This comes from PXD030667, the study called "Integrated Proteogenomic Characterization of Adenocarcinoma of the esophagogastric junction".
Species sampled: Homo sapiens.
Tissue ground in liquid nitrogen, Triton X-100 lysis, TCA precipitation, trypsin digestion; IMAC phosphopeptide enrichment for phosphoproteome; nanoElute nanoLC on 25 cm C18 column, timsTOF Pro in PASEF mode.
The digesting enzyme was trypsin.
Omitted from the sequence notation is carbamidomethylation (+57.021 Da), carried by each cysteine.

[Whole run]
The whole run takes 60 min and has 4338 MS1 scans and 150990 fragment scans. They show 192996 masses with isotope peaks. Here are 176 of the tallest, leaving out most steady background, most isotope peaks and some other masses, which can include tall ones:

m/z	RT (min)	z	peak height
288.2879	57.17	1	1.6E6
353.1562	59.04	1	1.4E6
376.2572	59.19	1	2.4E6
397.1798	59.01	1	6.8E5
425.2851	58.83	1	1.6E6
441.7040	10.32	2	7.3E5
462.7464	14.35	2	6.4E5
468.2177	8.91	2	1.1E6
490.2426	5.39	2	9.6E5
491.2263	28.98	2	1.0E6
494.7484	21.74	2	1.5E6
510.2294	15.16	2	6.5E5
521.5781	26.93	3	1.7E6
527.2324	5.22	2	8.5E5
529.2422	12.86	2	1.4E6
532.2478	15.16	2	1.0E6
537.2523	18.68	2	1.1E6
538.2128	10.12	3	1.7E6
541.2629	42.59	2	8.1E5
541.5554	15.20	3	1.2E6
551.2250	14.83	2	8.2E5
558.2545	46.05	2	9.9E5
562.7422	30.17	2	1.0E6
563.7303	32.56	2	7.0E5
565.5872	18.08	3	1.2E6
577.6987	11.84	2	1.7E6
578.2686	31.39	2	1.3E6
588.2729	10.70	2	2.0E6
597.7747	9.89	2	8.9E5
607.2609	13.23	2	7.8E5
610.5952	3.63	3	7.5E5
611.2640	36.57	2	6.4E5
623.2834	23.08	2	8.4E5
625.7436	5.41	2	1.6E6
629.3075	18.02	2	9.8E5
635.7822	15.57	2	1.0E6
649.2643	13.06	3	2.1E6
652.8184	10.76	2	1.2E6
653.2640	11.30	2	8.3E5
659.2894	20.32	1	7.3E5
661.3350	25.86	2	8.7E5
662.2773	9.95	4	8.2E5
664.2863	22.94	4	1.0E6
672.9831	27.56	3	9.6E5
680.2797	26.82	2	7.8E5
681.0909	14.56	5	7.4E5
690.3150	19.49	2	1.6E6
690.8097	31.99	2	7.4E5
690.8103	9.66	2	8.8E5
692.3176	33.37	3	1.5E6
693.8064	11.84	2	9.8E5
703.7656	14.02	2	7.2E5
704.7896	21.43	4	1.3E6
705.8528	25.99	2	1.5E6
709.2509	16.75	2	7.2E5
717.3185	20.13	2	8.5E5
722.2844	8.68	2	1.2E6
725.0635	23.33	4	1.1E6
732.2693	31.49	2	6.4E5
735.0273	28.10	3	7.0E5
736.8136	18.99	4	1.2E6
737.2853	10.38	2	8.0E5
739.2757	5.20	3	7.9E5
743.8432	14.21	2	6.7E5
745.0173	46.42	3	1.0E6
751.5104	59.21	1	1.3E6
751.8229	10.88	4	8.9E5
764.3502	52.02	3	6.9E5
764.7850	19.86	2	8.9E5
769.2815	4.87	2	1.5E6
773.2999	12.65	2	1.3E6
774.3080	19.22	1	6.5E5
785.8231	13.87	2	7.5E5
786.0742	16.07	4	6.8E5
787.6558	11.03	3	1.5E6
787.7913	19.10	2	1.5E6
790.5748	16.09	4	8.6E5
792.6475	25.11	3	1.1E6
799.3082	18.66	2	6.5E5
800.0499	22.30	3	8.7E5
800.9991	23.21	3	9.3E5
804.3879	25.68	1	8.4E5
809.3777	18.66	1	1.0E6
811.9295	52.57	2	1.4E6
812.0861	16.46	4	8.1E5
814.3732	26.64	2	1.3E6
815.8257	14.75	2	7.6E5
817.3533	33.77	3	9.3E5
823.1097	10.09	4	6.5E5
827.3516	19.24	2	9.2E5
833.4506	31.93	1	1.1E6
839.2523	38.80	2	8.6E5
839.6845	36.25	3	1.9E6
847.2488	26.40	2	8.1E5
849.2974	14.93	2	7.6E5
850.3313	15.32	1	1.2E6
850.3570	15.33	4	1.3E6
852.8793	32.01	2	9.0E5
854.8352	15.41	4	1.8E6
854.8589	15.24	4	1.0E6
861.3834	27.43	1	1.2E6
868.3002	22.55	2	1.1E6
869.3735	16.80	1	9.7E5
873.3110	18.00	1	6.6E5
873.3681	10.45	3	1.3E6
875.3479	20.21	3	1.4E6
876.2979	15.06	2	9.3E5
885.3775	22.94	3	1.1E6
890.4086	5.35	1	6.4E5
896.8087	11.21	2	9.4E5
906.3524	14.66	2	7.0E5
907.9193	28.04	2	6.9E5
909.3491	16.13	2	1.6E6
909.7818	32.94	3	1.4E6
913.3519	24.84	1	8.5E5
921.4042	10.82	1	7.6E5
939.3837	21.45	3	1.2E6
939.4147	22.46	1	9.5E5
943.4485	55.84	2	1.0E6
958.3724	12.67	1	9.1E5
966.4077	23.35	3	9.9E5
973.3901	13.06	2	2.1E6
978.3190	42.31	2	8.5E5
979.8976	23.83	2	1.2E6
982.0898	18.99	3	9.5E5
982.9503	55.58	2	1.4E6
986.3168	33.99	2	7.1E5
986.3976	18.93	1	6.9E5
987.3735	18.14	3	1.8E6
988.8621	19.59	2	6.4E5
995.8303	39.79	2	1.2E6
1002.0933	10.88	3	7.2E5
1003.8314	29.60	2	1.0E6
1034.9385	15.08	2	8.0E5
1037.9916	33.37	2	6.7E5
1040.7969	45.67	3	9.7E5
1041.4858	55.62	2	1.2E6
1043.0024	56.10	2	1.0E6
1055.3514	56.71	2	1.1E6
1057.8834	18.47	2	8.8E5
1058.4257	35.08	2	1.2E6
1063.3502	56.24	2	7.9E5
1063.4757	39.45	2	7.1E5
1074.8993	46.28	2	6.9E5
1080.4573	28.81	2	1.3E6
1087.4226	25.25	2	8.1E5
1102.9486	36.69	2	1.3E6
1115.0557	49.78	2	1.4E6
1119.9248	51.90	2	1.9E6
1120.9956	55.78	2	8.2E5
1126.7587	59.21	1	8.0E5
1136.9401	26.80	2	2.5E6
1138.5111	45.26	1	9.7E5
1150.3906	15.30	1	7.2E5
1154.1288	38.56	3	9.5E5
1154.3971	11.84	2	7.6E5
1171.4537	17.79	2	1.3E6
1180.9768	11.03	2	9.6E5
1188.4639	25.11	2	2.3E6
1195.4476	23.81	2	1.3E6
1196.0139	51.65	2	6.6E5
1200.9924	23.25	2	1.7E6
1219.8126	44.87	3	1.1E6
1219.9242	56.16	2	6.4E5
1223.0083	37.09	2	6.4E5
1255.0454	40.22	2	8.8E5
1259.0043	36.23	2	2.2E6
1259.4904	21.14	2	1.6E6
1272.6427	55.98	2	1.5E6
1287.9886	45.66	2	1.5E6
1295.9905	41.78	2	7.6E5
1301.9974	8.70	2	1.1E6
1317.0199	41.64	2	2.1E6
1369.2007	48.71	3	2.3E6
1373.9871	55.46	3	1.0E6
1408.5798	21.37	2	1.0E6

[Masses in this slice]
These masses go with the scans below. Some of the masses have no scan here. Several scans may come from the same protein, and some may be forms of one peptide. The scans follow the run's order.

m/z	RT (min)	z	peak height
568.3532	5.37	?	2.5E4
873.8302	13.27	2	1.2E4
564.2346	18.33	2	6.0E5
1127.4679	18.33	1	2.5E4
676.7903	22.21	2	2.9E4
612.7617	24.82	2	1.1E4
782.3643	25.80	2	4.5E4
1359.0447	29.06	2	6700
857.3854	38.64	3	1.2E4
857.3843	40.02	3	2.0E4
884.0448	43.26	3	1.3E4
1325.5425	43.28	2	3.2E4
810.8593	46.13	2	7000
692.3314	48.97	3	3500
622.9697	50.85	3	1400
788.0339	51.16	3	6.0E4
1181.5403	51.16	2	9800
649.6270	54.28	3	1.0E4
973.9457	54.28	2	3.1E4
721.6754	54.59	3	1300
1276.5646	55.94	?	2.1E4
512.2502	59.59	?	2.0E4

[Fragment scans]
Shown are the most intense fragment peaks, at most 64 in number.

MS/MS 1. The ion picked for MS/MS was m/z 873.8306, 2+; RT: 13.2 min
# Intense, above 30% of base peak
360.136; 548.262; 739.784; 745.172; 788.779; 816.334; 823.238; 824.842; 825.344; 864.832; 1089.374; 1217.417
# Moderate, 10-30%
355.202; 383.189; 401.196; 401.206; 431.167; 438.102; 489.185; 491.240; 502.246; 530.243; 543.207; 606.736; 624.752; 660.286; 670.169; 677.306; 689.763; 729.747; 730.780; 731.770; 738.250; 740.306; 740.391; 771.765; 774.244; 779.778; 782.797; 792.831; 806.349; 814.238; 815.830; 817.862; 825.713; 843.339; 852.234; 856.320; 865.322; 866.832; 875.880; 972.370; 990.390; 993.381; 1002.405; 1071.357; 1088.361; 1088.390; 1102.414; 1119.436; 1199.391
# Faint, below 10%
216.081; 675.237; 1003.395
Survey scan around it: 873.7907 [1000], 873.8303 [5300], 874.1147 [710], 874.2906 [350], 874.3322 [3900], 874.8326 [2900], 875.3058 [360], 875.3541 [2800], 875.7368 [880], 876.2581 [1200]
Candidate sequences:
* AVTEEES[Phospho]DEEGSQEK (confident)
Source protein: Isoform 2 of Pre-mRNA-splicing factor ISY1 homolog (ISY1, Q9ULR0-1) (or a close relative)
Peak annotations: 360.14 [int TEE]; 383.19 [b4-H2O]; 401.21 [b4]; 491.24 [y4]; 502.25 [a5]; 530.24 [b5]; 548.26 [y5]; 624.75 [y11-H3PO4^2+]; 660.29 [y6-NH3]; 677.31 [y6]; 729.75 [y12-NH3^2+]; 738.25 [y12^2+]; 739.78 [y13-H3PO4^2+]; 779.78 [y13-H2O^2+]; 788.78 [y13^2+]; 806.35 [y7]; 824.84 [prec-H3PO4^2+]; 825.34 [prec-H3PO4^2+ iso1]; 843.34 [b8-H3PO4]; 864.83 [prec-H2O^2+]; 865.32 [prec-NH3^2+]; 972.37 [b9-H3PO4]; 990.39 [y9-H3PO4]; 1071.36 [y9-NH3]; 1119.44 [y10-H3PO4]; 1199.39 [b10]; 1217.42 [y10]

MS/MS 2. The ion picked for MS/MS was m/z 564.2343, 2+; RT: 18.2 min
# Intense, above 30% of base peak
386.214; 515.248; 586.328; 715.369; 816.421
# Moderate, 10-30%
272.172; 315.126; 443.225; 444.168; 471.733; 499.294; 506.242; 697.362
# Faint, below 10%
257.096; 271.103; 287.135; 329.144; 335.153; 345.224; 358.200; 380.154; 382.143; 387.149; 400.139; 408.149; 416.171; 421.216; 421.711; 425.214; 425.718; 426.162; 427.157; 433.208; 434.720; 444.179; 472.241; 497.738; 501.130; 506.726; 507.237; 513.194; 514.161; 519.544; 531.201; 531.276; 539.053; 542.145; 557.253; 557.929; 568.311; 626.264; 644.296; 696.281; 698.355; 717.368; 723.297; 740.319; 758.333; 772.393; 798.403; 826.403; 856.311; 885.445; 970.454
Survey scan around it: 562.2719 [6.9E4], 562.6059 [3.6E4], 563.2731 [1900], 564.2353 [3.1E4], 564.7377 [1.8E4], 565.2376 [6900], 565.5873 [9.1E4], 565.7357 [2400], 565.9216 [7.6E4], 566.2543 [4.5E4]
Candidate sequences:
* SGS[Phospho]TESLNPR (confident)
Source protein: Conserved oligomeric Golgi complex subunit 3 (COG3, Q96JB2)
Peak annotations: 272.17 [y2]; 315.13 [b4-H3PO4]; 386.21 [y3]; 443.23 [y8-H3PO4^2+]; 444.17 [b5-H3PO4]; 471.73 [y9-H3PO4^2+]; 499.29 [y4]; 515.25 [prec-H3PO4^2+]; 531.20 [b6-H3PO4]; 542.15 [b5]; 568.31 [y5-H2O]; 586.33 [y5]; 644.30 [b7-H3PO4]; 697.36 [y6-H2O]; 698.36 [y6-NH3]; 715.37 [y6]; 758.33 [b8-H3PO4]; 798.40 [y7-H2O]; 816.42 [y7]; 856.31 [b8]; 885.45 [y8-H3PO4]

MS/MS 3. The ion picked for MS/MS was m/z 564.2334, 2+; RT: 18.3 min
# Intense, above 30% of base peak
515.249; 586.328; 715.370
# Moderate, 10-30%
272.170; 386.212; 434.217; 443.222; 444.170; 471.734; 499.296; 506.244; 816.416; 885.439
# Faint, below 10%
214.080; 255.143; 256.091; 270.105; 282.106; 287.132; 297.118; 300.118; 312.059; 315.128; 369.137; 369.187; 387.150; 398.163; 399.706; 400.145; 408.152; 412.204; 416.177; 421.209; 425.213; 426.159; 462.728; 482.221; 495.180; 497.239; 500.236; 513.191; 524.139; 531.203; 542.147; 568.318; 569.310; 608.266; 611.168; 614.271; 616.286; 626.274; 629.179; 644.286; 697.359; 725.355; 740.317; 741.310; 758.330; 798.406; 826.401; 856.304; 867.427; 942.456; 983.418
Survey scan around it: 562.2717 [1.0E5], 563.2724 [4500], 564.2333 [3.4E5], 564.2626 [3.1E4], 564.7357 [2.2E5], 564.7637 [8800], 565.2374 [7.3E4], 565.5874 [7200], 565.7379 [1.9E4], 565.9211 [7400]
Same precursor as scan 2 and at about the same time. The peaks in common include scan 2's b5, b8, y2, y3, y4, y5, y6 and y7.
Candidate sequences:
* SGS[Phospho]TESLNPR (confident)
Source protein: Conserved oligomeric Golgi complex subunit 3 (COG3, Q96JB2)
Peak annotations: 214.08 [b3-H3PO4]; 255.14 [y2-NH3]; 272.17 [y2]; 312.06 [b3]; 315.13 [b4-H3PO4]; 369.19 [y3-NH3]; 386.21 [y3]; 399.71 [y7-H2O^2+]; 443.22 [y8-H3PO4^2+]; 444.17 [b5-H3PO4]; 471.73 [y9-H3PO4^2+]; 499.30 [y4]; 515.25 [prec-H3PO4^2+]; 524.14 [b5-H2O]; 531.20 [b6-H3PO4]; 542.15 [b5]; 568.32 [y5-H2O]; 586.33 [y5]; 611.17 [b6-H2O]; 629.18 [b6]; 644.29 [b7-H3PO4]; 697.36 [y6-H2O]; 715.37 [y6]; 758.33 [b8-H3PO4]; 798.41 [y7-H2O]; 816.42 [y7]; 856.30 [b8]; 885.44 [y8-H3PO4]; 942.46 [y9-H3PO4]; 983.42 [y8]

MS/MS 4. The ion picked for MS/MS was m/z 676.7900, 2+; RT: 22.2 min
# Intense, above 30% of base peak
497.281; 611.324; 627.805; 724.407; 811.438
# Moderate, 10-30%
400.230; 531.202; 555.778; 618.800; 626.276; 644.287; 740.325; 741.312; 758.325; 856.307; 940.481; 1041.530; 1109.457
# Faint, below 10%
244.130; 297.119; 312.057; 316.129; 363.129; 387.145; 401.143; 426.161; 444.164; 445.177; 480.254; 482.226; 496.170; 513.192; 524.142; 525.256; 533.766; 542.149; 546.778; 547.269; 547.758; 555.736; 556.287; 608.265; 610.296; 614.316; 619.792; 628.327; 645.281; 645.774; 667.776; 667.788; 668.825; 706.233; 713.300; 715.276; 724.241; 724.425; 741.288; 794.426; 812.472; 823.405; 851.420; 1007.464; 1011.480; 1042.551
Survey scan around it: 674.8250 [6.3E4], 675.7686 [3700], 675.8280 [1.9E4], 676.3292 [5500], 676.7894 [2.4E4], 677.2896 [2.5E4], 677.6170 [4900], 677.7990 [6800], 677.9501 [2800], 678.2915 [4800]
Against scan 2, the neutral mass is about 225.11 Da heavier. Shared peaks include scan 2's b5 and b8. Shifted by that mass: that scan's y2 to 497.28 (y4 here), y3 to 611.32 (y5 here), y4 to 724.41 (y6 here), y5 to 811.44 (y7 here), y6 to 940.48 (y8 here).
Candidate sequences:
* SGS[Phospho]TESLNPRPQ (fairly confident)
* S[Phospho]GSTESLNPRPQ (doubtful)
Source protein: Conserved oligomeric Golgi complex subunit 3 (COG3, Q96JB2)
Peak annotations under the best match: 244.13 [y2]; 312.06 [b3]; 400.23 [y3]; 480.25 [y4-NH3]; 497.28 [y4]; 524.14 [b5-H2O]; 531.20 [b6-H3PO4]; 542.15 [b5]; 555.78 [y10-H3PO4^2+]; 611.32 [y5]; 627.81 [prec-H3PO4^2+]; 644.29 [b7-H3PO4]; 667.79 [prec-H2O^2+]; 724.41 [y6]; 758.33 [b8-H3PO4]; 811.44 [y7]; 856.31 [b8]; 940.48 [y8]; 1011.48 [b10-H3PO4]; 1041.53 [y9]; 1109.46 [b10]

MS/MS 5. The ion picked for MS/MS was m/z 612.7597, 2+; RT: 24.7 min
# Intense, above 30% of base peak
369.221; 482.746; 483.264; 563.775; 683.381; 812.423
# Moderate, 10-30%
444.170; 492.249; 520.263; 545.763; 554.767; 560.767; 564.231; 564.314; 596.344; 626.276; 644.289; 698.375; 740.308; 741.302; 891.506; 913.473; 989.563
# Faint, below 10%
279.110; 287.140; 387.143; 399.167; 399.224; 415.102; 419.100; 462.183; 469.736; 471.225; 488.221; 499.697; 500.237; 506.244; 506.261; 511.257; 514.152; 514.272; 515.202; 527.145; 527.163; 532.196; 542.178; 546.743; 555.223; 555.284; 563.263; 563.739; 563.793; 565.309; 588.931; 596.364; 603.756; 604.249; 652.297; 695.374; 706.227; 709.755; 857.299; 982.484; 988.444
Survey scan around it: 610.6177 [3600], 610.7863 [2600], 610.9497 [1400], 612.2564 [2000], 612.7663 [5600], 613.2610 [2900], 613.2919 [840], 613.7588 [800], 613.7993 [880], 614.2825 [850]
Compared with scan 2, the neutral mass is about 97.05 Da heavier. Moved by the same mass: that scan's y2 to 369.22 (y3 here), y3 to 483.26 (y4 here), y4 to 596.34 (y5 here), y5 to 683.38 (y6 here), y6 to 812.42 (y7 here).
Candidate sequences:
* SGS[Phospho]TESLNPRP (leaning)
* S[Phospho]GSTESLNPRP (doubtful)
Source protein: Conserved oligomeric Golgi complex subunit 3 (COG3, Q96JB2)
Peak annotations under the best match: 369.22 [y3]; 444.17 [b5-H3PO4]; 483.26 [y4]; 506.24 [b10-H3PO4^2+]; 520.26 [y10-H3PO4^2+]; 563.78 [prec-H3PO4^2+]; 596.34 [y5]; 603.76 [prec-H2O^2+]; 604.25 [prec-NH3^2+]; 644.29 [b7-H3PO4]; 683.38 [y6]; 812.42 [y7]; 913.47 [y8]; 982.48 [y9-H3PO4]

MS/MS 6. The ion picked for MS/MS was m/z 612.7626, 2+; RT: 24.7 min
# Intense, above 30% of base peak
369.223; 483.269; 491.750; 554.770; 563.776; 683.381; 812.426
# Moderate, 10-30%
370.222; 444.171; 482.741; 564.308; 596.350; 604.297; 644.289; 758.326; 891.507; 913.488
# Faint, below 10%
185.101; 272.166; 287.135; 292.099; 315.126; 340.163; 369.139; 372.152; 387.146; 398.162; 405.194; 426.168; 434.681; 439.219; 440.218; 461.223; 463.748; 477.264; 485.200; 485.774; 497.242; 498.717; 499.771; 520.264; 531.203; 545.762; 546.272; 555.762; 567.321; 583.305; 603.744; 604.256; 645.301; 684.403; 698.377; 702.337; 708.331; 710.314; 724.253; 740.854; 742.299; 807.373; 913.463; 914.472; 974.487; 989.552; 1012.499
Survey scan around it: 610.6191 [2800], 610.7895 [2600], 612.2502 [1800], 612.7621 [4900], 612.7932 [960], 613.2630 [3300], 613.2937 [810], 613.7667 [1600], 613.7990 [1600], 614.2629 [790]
Relative to scan 2, the neutral mass is about 97.06 Da heavier. Shifted by that mass: that scan's y2 to 369.22 (y3 here), y3 to 483.27 (y4 here), y4 to 596.35 (y5 here), y5 to 683.38 (y6 here), y6 to 812.43 (y7 here).
Candidate sequences:
* SGS[Phospho]TESLNPRP (leaning)
* SGST[Phospho]ESLNPRP (doubtful)
Source protein: Conserved oligomeric Golgi complex subunit 3 (COG3, Q96JB2)
Peak annotations under the best match: 315.13 [b4-H3PO4]; 369.22 [y3]; 444.17 [b5-H3PO4]; 483.27 [y4]; 491.75 [y9-H3PO4^2+]; 520.26 [y10-H3PO4^2+]; 531.20 [b6-H3PO4]; 563.78 [prec-H3PO4^2+]; 596.35 [y5]; 604.26 [prec-NH3^2+]; 644.29 [b7-H3PO4]; 683.38 [y6]; 724.25 [b7-H2O]; 758.33 [b8-H3PO4]; 812.43 [y7]; 913.46 [y8]; 914.47 [y8 iso1]

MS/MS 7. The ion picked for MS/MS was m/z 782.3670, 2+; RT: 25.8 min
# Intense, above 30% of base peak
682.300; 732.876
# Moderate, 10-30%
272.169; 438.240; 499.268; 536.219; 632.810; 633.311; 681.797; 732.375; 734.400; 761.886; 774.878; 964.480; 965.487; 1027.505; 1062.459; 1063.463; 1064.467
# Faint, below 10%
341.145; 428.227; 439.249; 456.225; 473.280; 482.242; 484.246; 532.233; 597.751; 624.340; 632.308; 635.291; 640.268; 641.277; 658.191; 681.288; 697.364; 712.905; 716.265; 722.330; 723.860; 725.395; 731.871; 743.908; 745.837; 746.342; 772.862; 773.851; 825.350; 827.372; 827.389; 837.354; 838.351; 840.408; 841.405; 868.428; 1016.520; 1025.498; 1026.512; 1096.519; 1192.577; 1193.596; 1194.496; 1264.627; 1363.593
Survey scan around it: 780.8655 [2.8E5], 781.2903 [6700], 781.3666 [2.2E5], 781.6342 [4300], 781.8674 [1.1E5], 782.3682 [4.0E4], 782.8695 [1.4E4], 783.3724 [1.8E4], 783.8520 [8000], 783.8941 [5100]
Candidate sequences:
* SGTRPARSGSAPS[Phospho]PR (leaning)
Source protein: Isoform 2 of Pre-mRNA-splicing factor ISY1 homolog (ISY1, Q9ULR0-1), if the peptide is right
Peak annotations: 272.17 [y2]; 438.24 [y4-H3PO4]; 482.24 [b5-NH3]; 499.27 [b5]; 536.22 [y4]; 773.85 [prec-NH3^2+]; 838.35 [y8]

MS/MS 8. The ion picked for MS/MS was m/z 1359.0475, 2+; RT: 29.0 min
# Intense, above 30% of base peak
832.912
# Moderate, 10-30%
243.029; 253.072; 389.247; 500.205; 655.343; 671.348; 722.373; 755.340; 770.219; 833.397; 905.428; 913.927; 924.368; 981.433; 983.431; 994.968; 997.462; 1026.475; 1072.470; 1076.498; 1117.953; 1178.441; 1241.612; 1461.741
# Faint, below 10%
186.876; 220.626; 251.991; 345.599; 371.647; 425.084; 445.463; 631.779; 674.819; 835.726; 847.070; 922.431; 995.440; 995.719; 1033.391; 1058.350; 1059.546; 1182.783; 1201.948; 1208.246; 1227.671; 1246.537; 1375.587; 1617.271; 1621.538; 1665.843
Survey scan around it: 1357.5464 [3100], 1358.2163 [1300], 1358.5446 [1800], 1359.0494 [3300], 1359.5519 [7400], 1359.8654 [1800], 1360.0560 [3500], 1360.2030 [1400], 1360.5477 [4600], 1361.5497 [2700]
Candidate sequences: unidentified

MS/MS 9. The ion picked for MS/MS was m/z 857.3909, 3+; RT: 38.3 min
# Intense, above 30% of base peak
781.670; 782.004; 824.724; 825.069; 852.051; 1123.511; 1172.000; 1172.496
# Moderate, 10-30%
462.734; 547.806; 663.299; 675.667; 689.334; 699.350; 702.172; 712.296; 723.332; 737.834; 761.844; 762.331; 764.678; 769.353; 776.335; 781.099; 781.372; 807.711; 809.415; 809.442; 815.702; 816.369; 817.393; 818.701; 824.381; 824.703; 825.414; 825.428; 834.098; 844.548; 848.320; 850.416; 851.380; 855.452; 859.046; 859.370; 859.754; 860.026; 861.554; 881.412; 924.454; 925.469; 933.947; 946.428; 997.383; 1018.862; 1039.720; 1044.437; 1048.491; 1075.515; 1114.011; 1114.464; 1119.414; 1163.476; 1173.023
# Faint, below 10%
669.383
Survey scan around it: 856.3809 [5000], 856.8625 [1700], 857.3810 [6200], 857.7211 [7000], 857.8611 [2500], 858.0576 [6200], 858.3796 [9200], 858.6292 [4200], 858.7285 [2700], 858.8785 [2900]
Candidate sequences:
* KVPSEASFSDVHLEEGES[Phospho]NSLTK (tentative)
* KVPSEASFSDVHLEEGESNS[Phospho]LTK (doubtful)
* KVPSEASFSDVHLEEGESNSLT[Phospho]K (doubtful)
Source protein: Conserved oligomeric Golgi complex subunit 3 (COG3, Q96JB2)
Peak annotations under the best match: 699.35 [b13^2+]; 712.30 [y12^2+]; 761.84 [y13^2+]; 781.67 [y21^3+]; 782.00 [y21^3+ iso1]; 817.39 [y8-H3PO4]; 824.72 [prec-H3PO4^3+]; 851.38 [prec-H2O^3+]; 1044.44 [y9]; 1048.49 [b10]; 1114.46 [y20-H2O^2+]; 1163.48 [y21-NH3^2+]; 1172.00 [y21^2+]; 1172.50 [y21^2+ iso1]

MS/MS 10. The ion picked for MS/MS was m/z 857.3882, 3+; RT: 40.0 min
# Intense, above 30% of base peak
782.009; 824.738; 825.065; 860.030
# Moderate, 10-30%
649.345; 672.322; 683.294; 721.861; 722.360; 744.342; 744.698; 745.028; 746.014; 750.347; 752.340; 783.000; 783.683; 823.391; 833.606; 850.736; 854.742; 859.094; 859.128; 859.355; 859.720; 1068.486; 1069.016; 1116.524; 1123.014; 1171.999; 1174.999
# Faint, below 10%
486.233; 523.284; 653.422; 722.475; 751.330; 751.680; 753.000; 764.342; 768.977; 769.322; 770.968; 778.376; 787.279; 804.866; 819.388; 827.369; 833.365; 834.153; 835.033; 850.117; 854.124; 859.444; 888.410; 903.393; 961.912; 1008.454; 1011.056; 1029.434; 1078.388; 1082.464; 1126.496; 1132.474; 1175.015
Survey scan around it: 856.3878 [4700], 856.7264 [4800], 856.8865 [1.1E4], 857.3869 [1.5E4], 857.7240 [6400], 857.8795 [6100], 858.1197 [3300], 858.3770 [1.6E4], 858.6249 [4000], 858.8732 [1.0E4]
Candidate sequences:
* KVPSEAS[Phospho]FSDVHLEEGESNSLTK (doubtful)
* KVPS[Phospho]EASFSDVHLEEGESNSLTK (doubtful)
* KVPSEASFS[Phospho]DVHLEEGESNSLTK (doubtful)
Source protein: Conserved oligomeric Golgi complex subunit 3 (COG3, Q96JB2), if the peptide is right
Peak annotations under the best match: 523.28 [b5-H2O]; 649.35 [y6]; 672.32 [y12^2+]; 721.86 [y13^2+]; 722.36 [y13^2+ iso1]; 819.39 [b15-H3PO4^2+]; 824.74 [prec-H3PO4^3+]; 1123.01 [y21-H3PO4^2+]; 1172.00 [y21^2+]

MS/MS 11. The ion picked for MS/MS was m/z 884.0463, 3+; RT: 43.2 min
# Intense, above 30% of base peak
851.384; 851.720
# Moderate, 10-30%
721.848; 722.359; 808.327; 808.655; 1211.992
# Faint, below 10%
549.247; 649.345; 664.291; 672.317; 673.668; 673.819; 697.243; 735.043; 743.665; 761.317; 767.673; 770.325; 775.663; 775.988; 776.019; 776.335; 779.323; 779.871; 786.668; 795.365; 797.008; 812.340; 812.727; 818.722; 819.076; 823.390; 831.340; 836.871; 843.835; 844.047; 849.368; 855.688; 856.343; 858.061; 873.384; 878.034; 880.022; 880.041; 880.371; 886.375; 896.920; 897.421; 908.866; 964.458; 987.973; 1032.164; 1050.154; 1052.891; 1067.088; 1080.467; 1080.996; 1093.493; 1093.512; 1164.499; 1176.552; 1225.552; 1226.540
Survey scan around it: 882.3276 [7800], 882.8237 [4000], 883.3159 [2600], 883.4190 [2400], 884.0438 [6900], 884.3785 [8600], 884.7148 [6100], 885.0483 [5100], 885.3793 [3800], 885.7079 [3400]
Candidate sequences:
* KVPS[Phospho]EAS[Phospho]FSDVHLEEGESNSLTK (tentative)
* KVPS[Phospho]EASFS[Phospho]DVHLEEGESNSLTK (doubtful)
* KVPSEAS[Phospho]FS[Phospho]DVHLEEGESNSLTK (doubtful)
Source protein: Conserved oligomeric Golgi complex subunit 3 (COG3, Q96JB2)
Peak annotations under the best match: 649.35 [y6]; 672.32 [y12^2+]; 721.85 [y13^2+]; 761.32 [b7-H3PO4]; 770.33 [b13-H2O^2+]; 779.32 [b13^2+]; 843.84 [b14^2+]; 851.38 [prec-H3PO4^3+]; 851.72 [prec-H3PO4^3+ iso1]; 878.03 [prec-H2O^3+]; 964.46 [y9]; 1093.49 [y10]; 1211.99 [y21^2+]

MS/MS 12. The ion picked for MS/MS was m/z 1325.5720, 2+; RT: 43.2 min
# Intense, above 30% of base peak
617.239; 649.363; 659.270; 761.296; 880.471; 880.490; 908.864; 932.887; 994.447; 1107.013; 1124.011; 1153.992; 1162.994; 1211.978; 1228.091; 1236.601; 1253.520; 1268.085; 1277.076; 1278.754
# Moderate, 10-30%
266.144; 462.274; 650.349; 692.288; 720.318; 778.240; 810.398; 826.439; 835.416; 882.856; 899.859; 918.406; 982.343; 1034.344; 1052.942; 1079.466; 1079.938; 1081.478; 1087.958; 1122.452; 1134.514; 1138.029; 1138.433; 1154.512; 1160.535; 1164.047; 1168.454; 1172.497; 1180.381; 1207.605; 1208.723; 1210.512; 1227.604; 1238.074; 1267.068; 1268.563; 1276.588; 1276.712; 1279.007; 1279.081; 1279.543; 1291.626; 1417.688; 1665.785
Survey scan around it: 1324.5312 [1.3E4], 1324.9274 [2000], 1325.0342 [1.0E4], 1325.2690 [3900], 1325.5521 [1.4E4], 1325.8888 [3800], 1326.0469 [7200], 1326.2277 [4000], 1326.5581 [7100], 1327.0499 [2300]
Candidate sequences:
* KVPS[Phospho]EASFS[Phospho]DVHLEEGESNSLTK (doubtful)
* KVPS[Phospho]EAS[Phospho]FSDVHLEEGESNSLTK (doubtful)
* KVPSEAS[Phospho]FS[Phospho]DVHLEEGESNSLTK (doubtful)
Source protein: Conserved oligomeric Golgi complex subunit 3 (COG3, Q96JB2), if the peptide is right
Peak annotations under the best match: 649.36 [y6]; 692.29 [b6]; 835.42 [y8]; 899.86 [b15-NH3^2+]; 1052.94 [b19-H3PO4^2+]; 1162.99 [y21-H3PO4^2+]; 1211.98 [y21^2+]; 1276.59 [prec-H3PO4^2+]

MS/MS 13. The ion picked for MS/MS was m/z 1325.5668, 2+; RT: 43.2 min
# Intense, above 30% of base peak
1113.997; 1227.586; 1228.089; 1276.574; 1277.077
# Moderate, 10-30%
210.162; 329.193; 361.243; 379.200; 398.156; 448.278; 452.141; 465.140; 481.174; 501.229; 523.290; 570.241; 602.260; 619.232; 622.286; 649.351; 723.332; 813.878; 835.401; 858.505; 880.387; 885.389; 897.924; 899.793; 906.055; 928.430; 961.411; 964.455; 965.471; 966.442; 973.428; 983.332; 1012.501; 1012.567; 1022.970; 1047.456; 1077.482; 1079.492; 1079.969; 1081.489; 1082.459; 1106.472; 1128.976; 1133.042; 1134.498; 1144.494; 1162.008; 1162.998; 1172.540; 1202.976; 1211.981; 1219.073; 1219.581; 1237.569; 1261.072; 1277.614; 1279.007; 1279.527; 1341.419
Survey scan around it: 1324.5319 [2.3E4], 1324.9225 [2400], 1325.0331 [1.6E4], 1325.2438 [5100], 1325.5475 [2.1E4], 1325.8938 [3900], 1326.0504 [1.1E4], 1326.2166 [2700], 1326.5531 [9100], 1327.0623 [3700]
Candidate sequences:
* KVPS[Phospho]EASFS[Phospho]DVHLEEGESNSLTK (tentative)
* KVPSEAS[Phospho]FS[Phospho]DVHLEEGESNSLTK (doubtful)
* KVPS[Phospho]EAS[Phospho]FSDVHLEEGESNSLTK (doubtful)
Source protein: Conserved oligomeric Golgi complex subunit 3 (COG3, Q96JB2)
Peak annotations under the best match: 210.16 [b2-H2O]; 361.24 [y3]; 448.28 [y4]; 465.14 [int PS[Phospho]EA]; 523.29 [b5-H3PO4]; 649.35 [y6]; 813.88 [y15-H3PO4^2+]; 835.40 [y8]; 964.46 [y9]; 966.44 [y18-H3PO4^2+]; 1079.97 [y19^2+]; 1163.00 [y21-H3PO4^2+]; 1202.98 [y21-H2O^2+]; 1211.98 [y21^2+]; 1276.57 [prec-H3PO4^2+]; 1277.08 [prec-H3PO4^2+ iso1]

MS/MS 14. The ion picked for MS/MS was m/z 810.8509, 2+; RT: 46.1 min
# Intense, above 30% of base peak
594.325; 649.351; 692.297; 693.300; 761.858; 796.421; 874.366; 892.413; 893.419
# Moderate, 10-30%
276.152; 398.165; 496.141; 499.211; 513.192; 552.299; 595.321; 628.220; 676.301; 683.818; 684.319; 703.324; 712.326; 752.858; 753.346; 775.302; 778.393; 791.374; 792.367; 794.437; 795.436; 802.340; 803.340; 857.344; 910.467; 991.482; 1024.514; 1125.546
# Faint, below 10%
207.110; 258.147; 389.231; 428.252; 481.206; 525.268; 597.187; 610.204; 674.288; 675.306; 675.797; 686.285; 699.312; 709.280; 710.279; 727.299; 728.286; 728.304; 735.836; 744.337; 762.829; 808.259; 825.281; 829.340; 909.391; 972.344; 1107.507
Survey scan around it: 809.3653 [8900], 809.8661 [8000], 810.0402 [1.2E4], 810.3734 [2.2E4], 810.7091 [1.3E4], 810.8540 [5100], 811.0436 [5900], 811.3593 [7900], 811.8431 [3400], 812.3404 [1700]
Candidate sequences:
* VGS[Phospho]GDTNNFPYLEK (confident)
Source protein: N-acetylneuraminate-9-phosphate synthase (NANS, Q9NR45)
Peak annotations: 258.15 [y2-H2O]; 276.15 [y2]; 389.23 [y3]; 398.17 [b5-H3PO4]; 496.14 [b5]; 499.21 [b6-H3PO4]; 552.30 [y4]; 597.19 [b6]; 649.35 [y5]; 683.82 [y12-H3PO4^2+]; 684.32 [y12-H3PO4^2+ iso1]; 712.33 [y13-H3PO4^2+]; 727.30 [b8-H3PO4]; 761.86 [prec-H3PO4^2+]; 778.39 [y6-H2O]; 796.42 [y6]; 802.34 [prec-NH3^2+]; 808.26 [b8-NH3]; 825.28 [b8]; 874.37 [b9-H3PO4]; 893.42 [y7-NH3]; 910.47 [y7]; 972.34 [b9]; 1024.51 [y8]; 1125.55 [y9]

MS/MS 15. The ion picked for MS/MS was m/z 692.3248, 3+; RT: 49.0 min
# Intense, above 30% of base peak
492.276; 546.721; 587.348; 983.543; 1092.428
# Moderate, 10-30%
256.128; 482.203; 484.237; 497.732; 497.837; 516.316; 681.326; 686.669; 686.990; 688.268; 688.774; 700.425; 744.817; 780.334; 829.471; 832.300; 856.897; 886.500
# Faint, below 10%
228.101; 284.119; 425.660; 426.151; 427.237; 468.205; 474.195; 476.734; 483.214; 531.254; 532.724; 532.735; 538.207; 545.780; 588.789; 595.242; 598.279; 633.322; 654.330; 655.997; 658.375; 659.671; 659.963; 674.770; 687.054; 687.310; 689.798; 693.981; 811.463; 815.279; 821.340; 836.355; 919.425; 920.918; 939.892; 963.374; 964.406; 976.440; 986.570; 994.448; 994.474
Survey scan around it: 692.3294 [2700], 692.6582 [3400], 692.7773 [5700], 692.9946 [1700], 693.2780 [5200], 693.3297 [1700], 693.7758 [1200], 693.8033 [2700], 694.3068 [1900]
Candidate sequences:
* KGSDHS[Phospho]ASLEPGELAELVR (doubtful)
* KGS[Phospho]DHSASLEPGELAELVR (doubtful)
* KGSDHSAS[Phospho]LEPGELAELVR (doubtful)
Source protein: N-acetylneuraminate-9-phosphate synthase (NANS, Q9NR45)
Peak annotations under the best match: 256.13 [b3-NH3]; 425.66 [b8^2+]; 482.20 [b9^2+]; 492.28 [y9^2+]; 497.73 [b10-H3PO4^2+]; 516.32 [y4]; 538.21 [b10-NH3^2+]; 546.72 [b10^2+]; 587.35 [y5]; 595.24 [b11^2+]; 659.67 [prec-H3PO4^3+]; 688.27 [b13^2+]; 688.77 [b13^2+ iso1]; 700.43 [y6]; 744.82 [b14^2+]; 780.33 [b15^2+]; 811.46 [y7-H2O]; 829.47 [y7]; 832.30 [b8-H2O]; 836.36 [b16-NH3^2+]; 886.50 [y8]; 963.37 [b9]; 983.54 [y9]; 994.45 [b10-H3PO4]; 1092.43 [b10]

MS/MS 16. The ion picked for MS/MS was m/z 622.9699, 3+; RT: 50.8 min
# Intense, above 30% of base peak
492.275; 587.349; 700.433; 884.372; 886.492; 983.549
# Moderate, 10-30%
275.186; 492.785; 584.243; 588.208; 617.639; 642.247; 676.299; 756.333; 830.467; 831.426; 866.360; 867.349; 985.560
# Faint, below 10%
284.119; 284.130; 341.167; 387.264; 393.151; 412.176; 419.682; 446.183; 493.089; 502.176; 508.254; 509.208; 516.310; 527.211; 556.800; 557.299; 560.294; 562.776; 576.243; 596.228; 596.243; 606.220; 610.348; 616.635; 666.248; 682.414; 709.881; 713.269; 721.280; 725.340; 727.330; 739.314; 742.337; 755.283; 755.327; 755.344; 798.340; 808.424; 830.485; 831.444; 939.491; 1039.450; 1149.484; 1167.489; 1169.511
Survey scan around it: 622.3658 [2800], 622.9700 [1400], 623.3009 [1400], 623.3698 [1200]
Candidate sequences:
* GSDHSASLEPGELAELVR (fairly confident)
Source protein: N-acetylneuraminate-9-phosphate synthase (NANS, Q9NR45)
Peak annotations: 387.26 [y3]; 492.28 [y9^2+]; 516.31 [y4]; 556.80 [y10^2+]; 557.30 [y10^2+ iso1]; 584.24 [b12^2+]; 587.35 [y5]; 642.25 [b7]; 676.30 [b14^2+]; 682.41 [y6-H2O]; 700.43 [y6]; 727.33 [a8]; 755.33 [b8]; 866.36 [b9-H2O]; 884.37 [b9]; 886.49 [y8]; 983.55 [y9]; 1149.48 [b12-H2O]; 1167.49 [b12]

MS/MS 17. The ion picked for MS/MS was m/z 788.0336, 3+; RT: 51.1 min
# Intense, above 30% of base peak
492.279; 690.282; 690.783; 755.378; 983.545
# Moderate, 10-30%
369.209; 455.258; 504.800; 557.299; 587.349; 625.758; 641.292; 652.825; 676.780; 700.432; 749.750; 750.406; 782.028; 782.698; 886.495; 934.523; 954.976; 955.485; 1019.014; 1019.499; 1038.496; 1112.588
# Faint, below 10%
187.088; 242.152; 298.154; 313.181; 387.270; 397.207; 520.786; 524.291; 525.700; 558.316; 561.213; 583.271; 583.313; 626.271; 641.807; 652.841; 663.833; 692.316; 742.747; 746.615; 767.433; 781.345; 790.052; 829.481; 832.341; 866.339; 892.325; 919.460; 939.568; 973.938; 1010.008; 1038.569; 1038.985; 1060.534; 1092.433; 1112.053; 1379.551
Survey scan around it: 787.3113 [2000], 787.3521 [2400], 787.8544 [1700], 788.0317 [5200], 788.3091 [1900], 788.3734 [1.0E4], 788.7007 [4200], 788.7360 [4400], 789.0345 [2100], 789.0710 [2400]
Compared with scan 16, this peptide measures about 495.19 Da heavier. Shared peaks include that scan's y3, y5, y6, y8, y9 and y9^2+. Moved by the same mass: that scan's b9 to 1379.55 (b12 here).
Candidate sequences:
* TWKGS[Phospho]DHSASLEPGELAELVR (tentative)
* T[Phospho]WKGSDHSASLEPGELAELVR (doubtful)
* TWKGSDHS[Phospho]ASLEPGELAELVR (doubtful)
Source protein: N-acetylneuraminate-9-phosphate synthase (NANS, Q9NR45)
Peak annotations under the best match: 387.27 [y3]; 397.21 [int LEPG]; 492.28 [y9^2+]; 525.70 [b9^2+]; 587.35 [y5]; 625.76 [b11^2+]; 641.29 [b12-H3PO4^2+]; 690.28 [b12^2+]; 690.78 [b12^2+ iso1]; 700.43 [y6]; 755.38 [prec-H3PO4^3+]; 782.03 [prec-H2O^3+]; 829.48 [y7]; 886.50 [y8]; 892.33 [b7]; 973.94 [y18^2+]; 983.55 [y9]; 1112.59 [y10]; 1379.55 [b12]

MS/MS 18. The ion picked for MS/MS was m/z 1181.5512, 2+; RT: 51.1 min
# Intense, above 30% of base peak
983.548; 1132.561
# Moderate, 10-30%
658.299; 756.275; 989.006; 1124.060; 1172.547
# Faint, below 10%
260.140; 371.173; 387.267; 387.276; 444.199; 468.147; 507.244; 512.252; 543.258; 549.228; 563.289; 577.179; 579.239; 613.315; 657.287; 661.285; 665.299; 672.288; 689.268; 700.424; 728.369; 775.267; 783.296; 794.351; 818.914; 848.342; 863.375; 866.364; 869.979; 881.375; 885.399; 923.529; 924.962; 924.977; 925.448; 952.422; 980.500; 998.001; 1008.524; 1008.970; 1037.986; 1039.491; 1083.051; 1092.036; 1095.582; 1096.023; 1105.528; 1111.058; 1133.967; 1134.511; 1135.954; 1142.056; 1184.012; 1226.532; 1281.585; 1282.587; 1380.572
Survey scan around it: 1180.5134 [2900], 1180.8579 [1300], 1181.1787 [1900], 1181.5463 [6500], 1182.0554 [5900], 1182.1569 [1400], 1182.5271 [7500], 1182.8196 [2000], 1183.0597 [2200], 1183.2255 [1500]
Candidate sequences:
* TWKGS[Phospho]DHSASLEPGELAELVR (doubtful)
* TWKGSDHS[Phospho]ASLEPGELAELVR (doubtful)
* TWKGSDHSAS[Phospho]LEPGELAELVR (doubtful)
Source protein: N-acetylneuraminate-9-phosphate synthase (NANS, Q9NR45)
Peak annotations under the best match: 260.14 [a2]; 387.27 [y3]; 468.15 [int KGS[Phospho]D]; 657.29 [b6-H3PO4]; 700.42 [y6]; 794.35 [b7-H3PO4]; 881.38 [b8-H3PO4]; 924.96 [y18-H3PO4^2+]; 952.42 [b9-H3PO4]; 983.55 [y9]; 989.01 [y19-H3PO4^2+]; 1037.99 [y19^2+]; 1095.58 [y10-NH3]; 1132.56 [prec-H3PO4^2+]; 1172.55 [prec-H2O^2+]; 1281.59 [b12-H3PO4]; 1282.59 [b12-H3PO4 iso1]

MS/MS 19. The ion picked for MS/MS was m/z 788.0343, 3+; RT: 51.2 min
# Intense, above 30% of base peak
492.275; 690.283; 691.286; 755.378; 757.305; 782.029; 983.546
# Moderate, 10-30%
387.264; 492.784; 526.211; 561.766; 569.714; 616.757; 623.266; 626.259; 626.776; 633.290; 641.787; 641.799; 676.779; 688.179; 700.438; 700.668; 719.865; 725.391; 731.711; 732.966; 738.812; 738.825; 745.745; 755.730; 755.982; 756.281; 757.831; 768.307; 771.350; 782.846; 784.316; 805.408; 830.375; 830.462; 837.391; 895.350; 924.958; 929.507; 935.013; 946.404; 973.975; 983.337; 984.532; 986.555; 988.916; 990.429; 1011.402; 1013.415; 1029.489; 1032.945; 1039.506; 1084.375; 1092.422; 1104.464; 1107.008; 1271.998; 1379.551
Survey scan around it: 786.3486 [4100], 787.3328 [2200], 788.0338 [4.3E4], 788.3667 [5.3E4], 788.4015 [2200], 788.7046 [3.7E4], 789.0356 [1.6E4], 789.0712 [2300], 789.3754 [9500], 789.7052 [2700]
Candidate sequences:
* TWKGSDHSAS[Phospho]LEPGELAELVR (doubtful)
* TWKGS[Phospho]DHSASLEPGELAELVR (doubtful)
* TWKGSDHS[Phospho]ASLEPGELAELVR (doubtful)
Source protein: N-acetylneuraminate-9-phosphate synthase (NANS, Q9NR45)
Peak annotations under the best match: 387.26 [y3]; 492.28 [y9^2+]; 616.76 [b11-H2O^2+]; 690.28 [b12^2+]; 700.44 [y6]; 738.81 [b13^2+]; 755.38 [prec-H3PO4^3+]; 782.03 [prec-H2O^3+]; 782.85 [b15-H3PO4^2+]; 924.96 [y18-H3PO4^2+]; 983.55 [y9]; 1029.49 [y19-NH3^2+]; 1379.55 [b12]

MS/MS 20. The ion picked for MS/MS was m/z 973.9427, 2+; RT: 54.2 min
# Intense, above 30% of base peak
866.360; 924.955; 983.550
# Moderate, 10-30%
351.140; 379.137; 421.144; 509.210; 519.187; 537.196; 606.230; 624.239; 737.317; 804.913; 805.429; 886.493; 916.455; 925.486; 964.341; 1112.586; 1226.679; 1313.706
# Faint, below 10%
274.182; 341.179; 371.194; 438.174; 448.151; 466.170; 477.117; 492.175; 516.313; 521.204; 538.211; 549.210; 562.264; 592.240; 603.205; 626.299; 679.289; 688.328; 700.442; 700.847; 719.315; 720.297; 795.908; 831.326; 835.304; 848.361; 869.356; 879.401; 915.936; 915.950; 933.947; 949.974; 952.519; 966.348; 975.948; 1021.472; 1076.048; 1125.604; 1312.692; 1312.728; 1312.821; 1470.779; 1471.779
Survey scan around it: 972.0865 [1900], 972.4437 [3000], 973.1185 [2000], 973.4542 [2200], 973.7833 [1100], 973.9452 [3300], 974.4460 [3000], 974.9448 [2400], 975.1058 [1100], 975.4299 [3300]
Relative to scan 16, the neutral mass is about 79.98 Da heavier. The peaks in common include scan 16's y4, y6, y8 and y9. Moved by the same mass, divided by the ion's charge: scan 16's b8 to 835.30, b9 to 964.34, b12^2+ to 624.24.
Candidate sequences:
* GS[Phospho]DHSASLEPGELAELVR (fairly confident)
Source protein: N-acetylneuraminate-9-phosphate synthase (NANS, Q9NR45)
Peak annotations: 274.18 [y2]; 371.19 [int GELA]; 379.14 [b4-H3PO4]; 466.17 [b5-H3PO4]; 477.12 [b4]; 516.31 [y4]; 537.20 [b6-H3PO4]; 624.24 [b12^2+]; 700.44 [y6]; 737.32 [b8-H3PO4]; 795.91 [y15-NH3^2+]; 835.30 [b8]; 866.36 [b9-H3PO4]; 886.49 [y8]; 924.96 [prec-H3PO4^2+]; 964.34 [b9]; 983.55 [y9]; 1112.59 [y10]; 1312.73 [y12]; 1470.78 [y14]; 1471.78 [y14 iso1]

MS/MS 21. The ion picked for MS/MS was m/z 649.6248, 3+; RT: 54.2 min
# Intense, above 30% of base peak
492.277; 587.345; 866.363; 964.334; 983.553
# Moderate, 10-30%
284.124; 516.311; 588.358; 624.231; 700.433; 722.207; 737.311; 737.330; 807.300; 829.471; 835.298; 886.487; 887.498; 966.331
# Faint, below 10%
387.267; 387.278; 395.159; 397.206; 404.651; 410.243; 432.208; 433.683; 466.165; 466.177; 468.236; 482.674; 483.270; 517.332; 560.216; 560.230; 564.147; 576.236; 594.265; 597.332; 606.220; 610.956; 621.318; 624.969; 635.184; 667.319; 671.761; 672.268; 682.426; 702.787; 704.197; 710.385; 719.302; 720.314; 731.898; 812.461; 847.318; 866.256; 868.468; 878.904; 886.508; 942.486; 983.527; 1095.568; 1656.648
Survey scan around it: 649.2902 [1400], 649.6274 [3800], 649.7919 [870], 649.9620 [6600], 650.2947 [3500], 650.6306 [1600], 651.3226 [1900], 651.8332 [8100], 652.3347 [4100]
Same neutral mass as scan 20, in a different charge state and at about the same time. The peaks in common include scan 20's b8, b9, b12^2+, y4, y6, y8 and y9.
Candidate sequences:
* GS[Phospho]DHSASLEPGELAELVR (leaning)
* GSDHS[Phospho]ASLEPGELAELVR (doubtful)
Source protein: N-acetylneuraminate-9-phosphate synthase (NANS, Q9NR45)
Peak annotations under the best match: 284.12 [int EPG]; 387.27 [y3]; 397.21 [int LEPG]; 433.68 [b9-H3PO4^2+]; 466.17 [b5-H3PO4]; 482.67 [b9^2+]; 483.27 [y9-H2O^2+]; 492.28 [y9^2+]; 516.31 [y4]; 564.15 [b5]; 587.35 [y5]; 624.23 [b12^2+]; 635.18 [b6]; 671.76 [b13-H2O^2+]; 672.27 [b13-H2O^2+ iso1]; 682.43 [y6-H2O]; 700.43 [y6]; 704.20 [b7-H2O]; 722.21 [b7]; 737.33 [b8-H3PO4]; 807.30 [a8]; 812.46 [y7-NH3]; 829.47 [y7]; 835.30 [b8]; 866.36 [b9-H3PO4]; 886.51 [y8]; 964.33 [b9]; 983.55 [y9]; 1095.57 [y10-NH3]

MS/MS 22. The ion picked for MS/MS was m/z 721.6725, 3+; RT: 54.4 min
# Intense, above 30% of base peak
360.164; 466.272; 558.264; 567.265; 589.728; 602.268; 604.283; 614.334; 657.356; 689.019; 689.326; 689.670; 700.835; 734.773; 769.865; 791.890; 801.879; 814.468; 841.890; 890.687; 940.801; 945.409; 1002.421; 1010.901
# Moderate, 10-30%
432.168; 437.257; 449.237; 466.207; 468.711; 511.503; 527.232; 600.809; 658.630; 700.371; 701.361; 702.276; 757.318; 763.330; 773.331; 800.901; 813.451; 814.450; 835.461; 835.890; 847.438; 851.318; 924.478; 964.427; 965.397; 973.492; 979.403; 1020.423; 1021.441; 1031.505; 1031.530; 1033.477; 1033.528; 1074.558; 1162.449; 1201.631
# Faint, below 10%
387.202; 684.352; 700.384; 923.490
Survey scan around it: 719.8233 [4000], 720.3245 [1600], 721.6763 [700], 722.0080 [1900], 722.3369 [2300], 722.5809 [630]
Candidate sequences:
* EAEKS[Phospho]PQLGLGCLSFPPPR (fairly confident)
Source protein: WD repeat-containing protein WRAP73 (WRAP73, Q9P2S5)
Peak annotations: 466.27 [y4]; 558.26 [b10-H2O^2+]; 567.27 [b10^2+]; 600.81 [y11^2+]; 657.36 [y12^2+]; 689.02 [prec-H3PO4^3+]; 700.38 [y6]; 813.45 [y7]; 945.41 [b8-H2O]; 973.49 [y8]; 1002.42 [b9-H2O]; 1020.42 [b9]

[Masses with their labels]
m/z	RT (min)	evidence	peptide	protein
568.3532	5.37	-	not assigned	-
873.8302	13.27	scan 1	AVTEEES[Phospho]DEEGSQEK	ISY1 (or a close relative)
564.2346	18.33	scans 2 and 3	SGS[Phospho]TESLNPR	COG3
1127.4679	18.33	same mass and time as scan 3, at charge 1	SGS[Phospho]TESLNPR	COG3
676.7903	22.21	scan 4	SGS[Phospho]TESLNPRPQ (site uncertain)	COG3
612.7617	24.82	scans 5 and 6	SGS[Phospho]TESLNPRP (site uncertain)	COG3
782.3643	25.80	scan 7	SGTRPARSGSAPS[Phospho]PR (uncertain)	ISY1, if the peptide is right
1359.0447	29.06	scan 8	not assigned	-
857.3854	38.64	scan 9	KVPSEASFSDVHLEEGES[Phospho]NSLTK (site uncertain)	COG3
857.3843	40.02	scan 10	KVPSEAS[Phospho]FSDVHLEEGESNSLTK (only a guess)	COG3, if the peptide is right
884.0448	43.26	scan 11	KVPS[Phospho]EAS[Phospho]FSDVHLEEGESNSLTK (site uncertain)	COG3
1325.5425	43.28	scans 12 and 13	KVPS[Phospho]EASFS[Phospho]DVHLEEGESNSLTK (site uncertain)	COG3
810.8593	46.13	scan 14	VGS[Phospho]GDTNNFPYLEK	NANS
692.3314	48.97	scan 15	KGSDHS[Phospho]ASLEPGELAELVR (site uncertain)	NANS
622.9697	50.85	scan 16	GSDHSASLEPGELAELVR	NANS
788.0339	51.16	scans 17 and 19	TWKGS[Phospho]DHSASLEPGELAELVR (site uncertain)	NANS
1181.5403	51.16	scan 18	TWKGS[Phospho]DHSASLEPGELAELVR (site uncertain)	NANS
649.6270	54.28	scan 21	GS[Phospho]DHSASLEPGELAELVR (site uncertain)	NANS
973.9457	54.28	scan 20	GS[Phospho]DHSASLEPGELAELVR	NANS
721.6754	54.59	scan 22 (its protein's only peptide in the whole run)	EAEKS[Phospho]PQLGLGCLSFPPPR	WRAP73 (rests on one peptide)
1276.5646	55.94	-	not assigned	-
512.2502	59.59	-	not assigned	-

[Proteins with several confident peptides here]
- Scans 2, 3, 4, 5, 6, 9, 11 and 13: 4 peptides of Conserved oligomeric Golgi complex subunit 3 (COG3, Q96JB2). These scans cover residues 508-542 of its 828 residues. Scans 10 and 12 may belong here too.
- Scans 14, 15, 16, 17, 18, 19, 20 and 21: 4 peptides of N-acetylneuraminate-9-phosphate synthase (NANS, Q9NR45). These scans cover residues 132-145 and 244-264 of its 359 residues.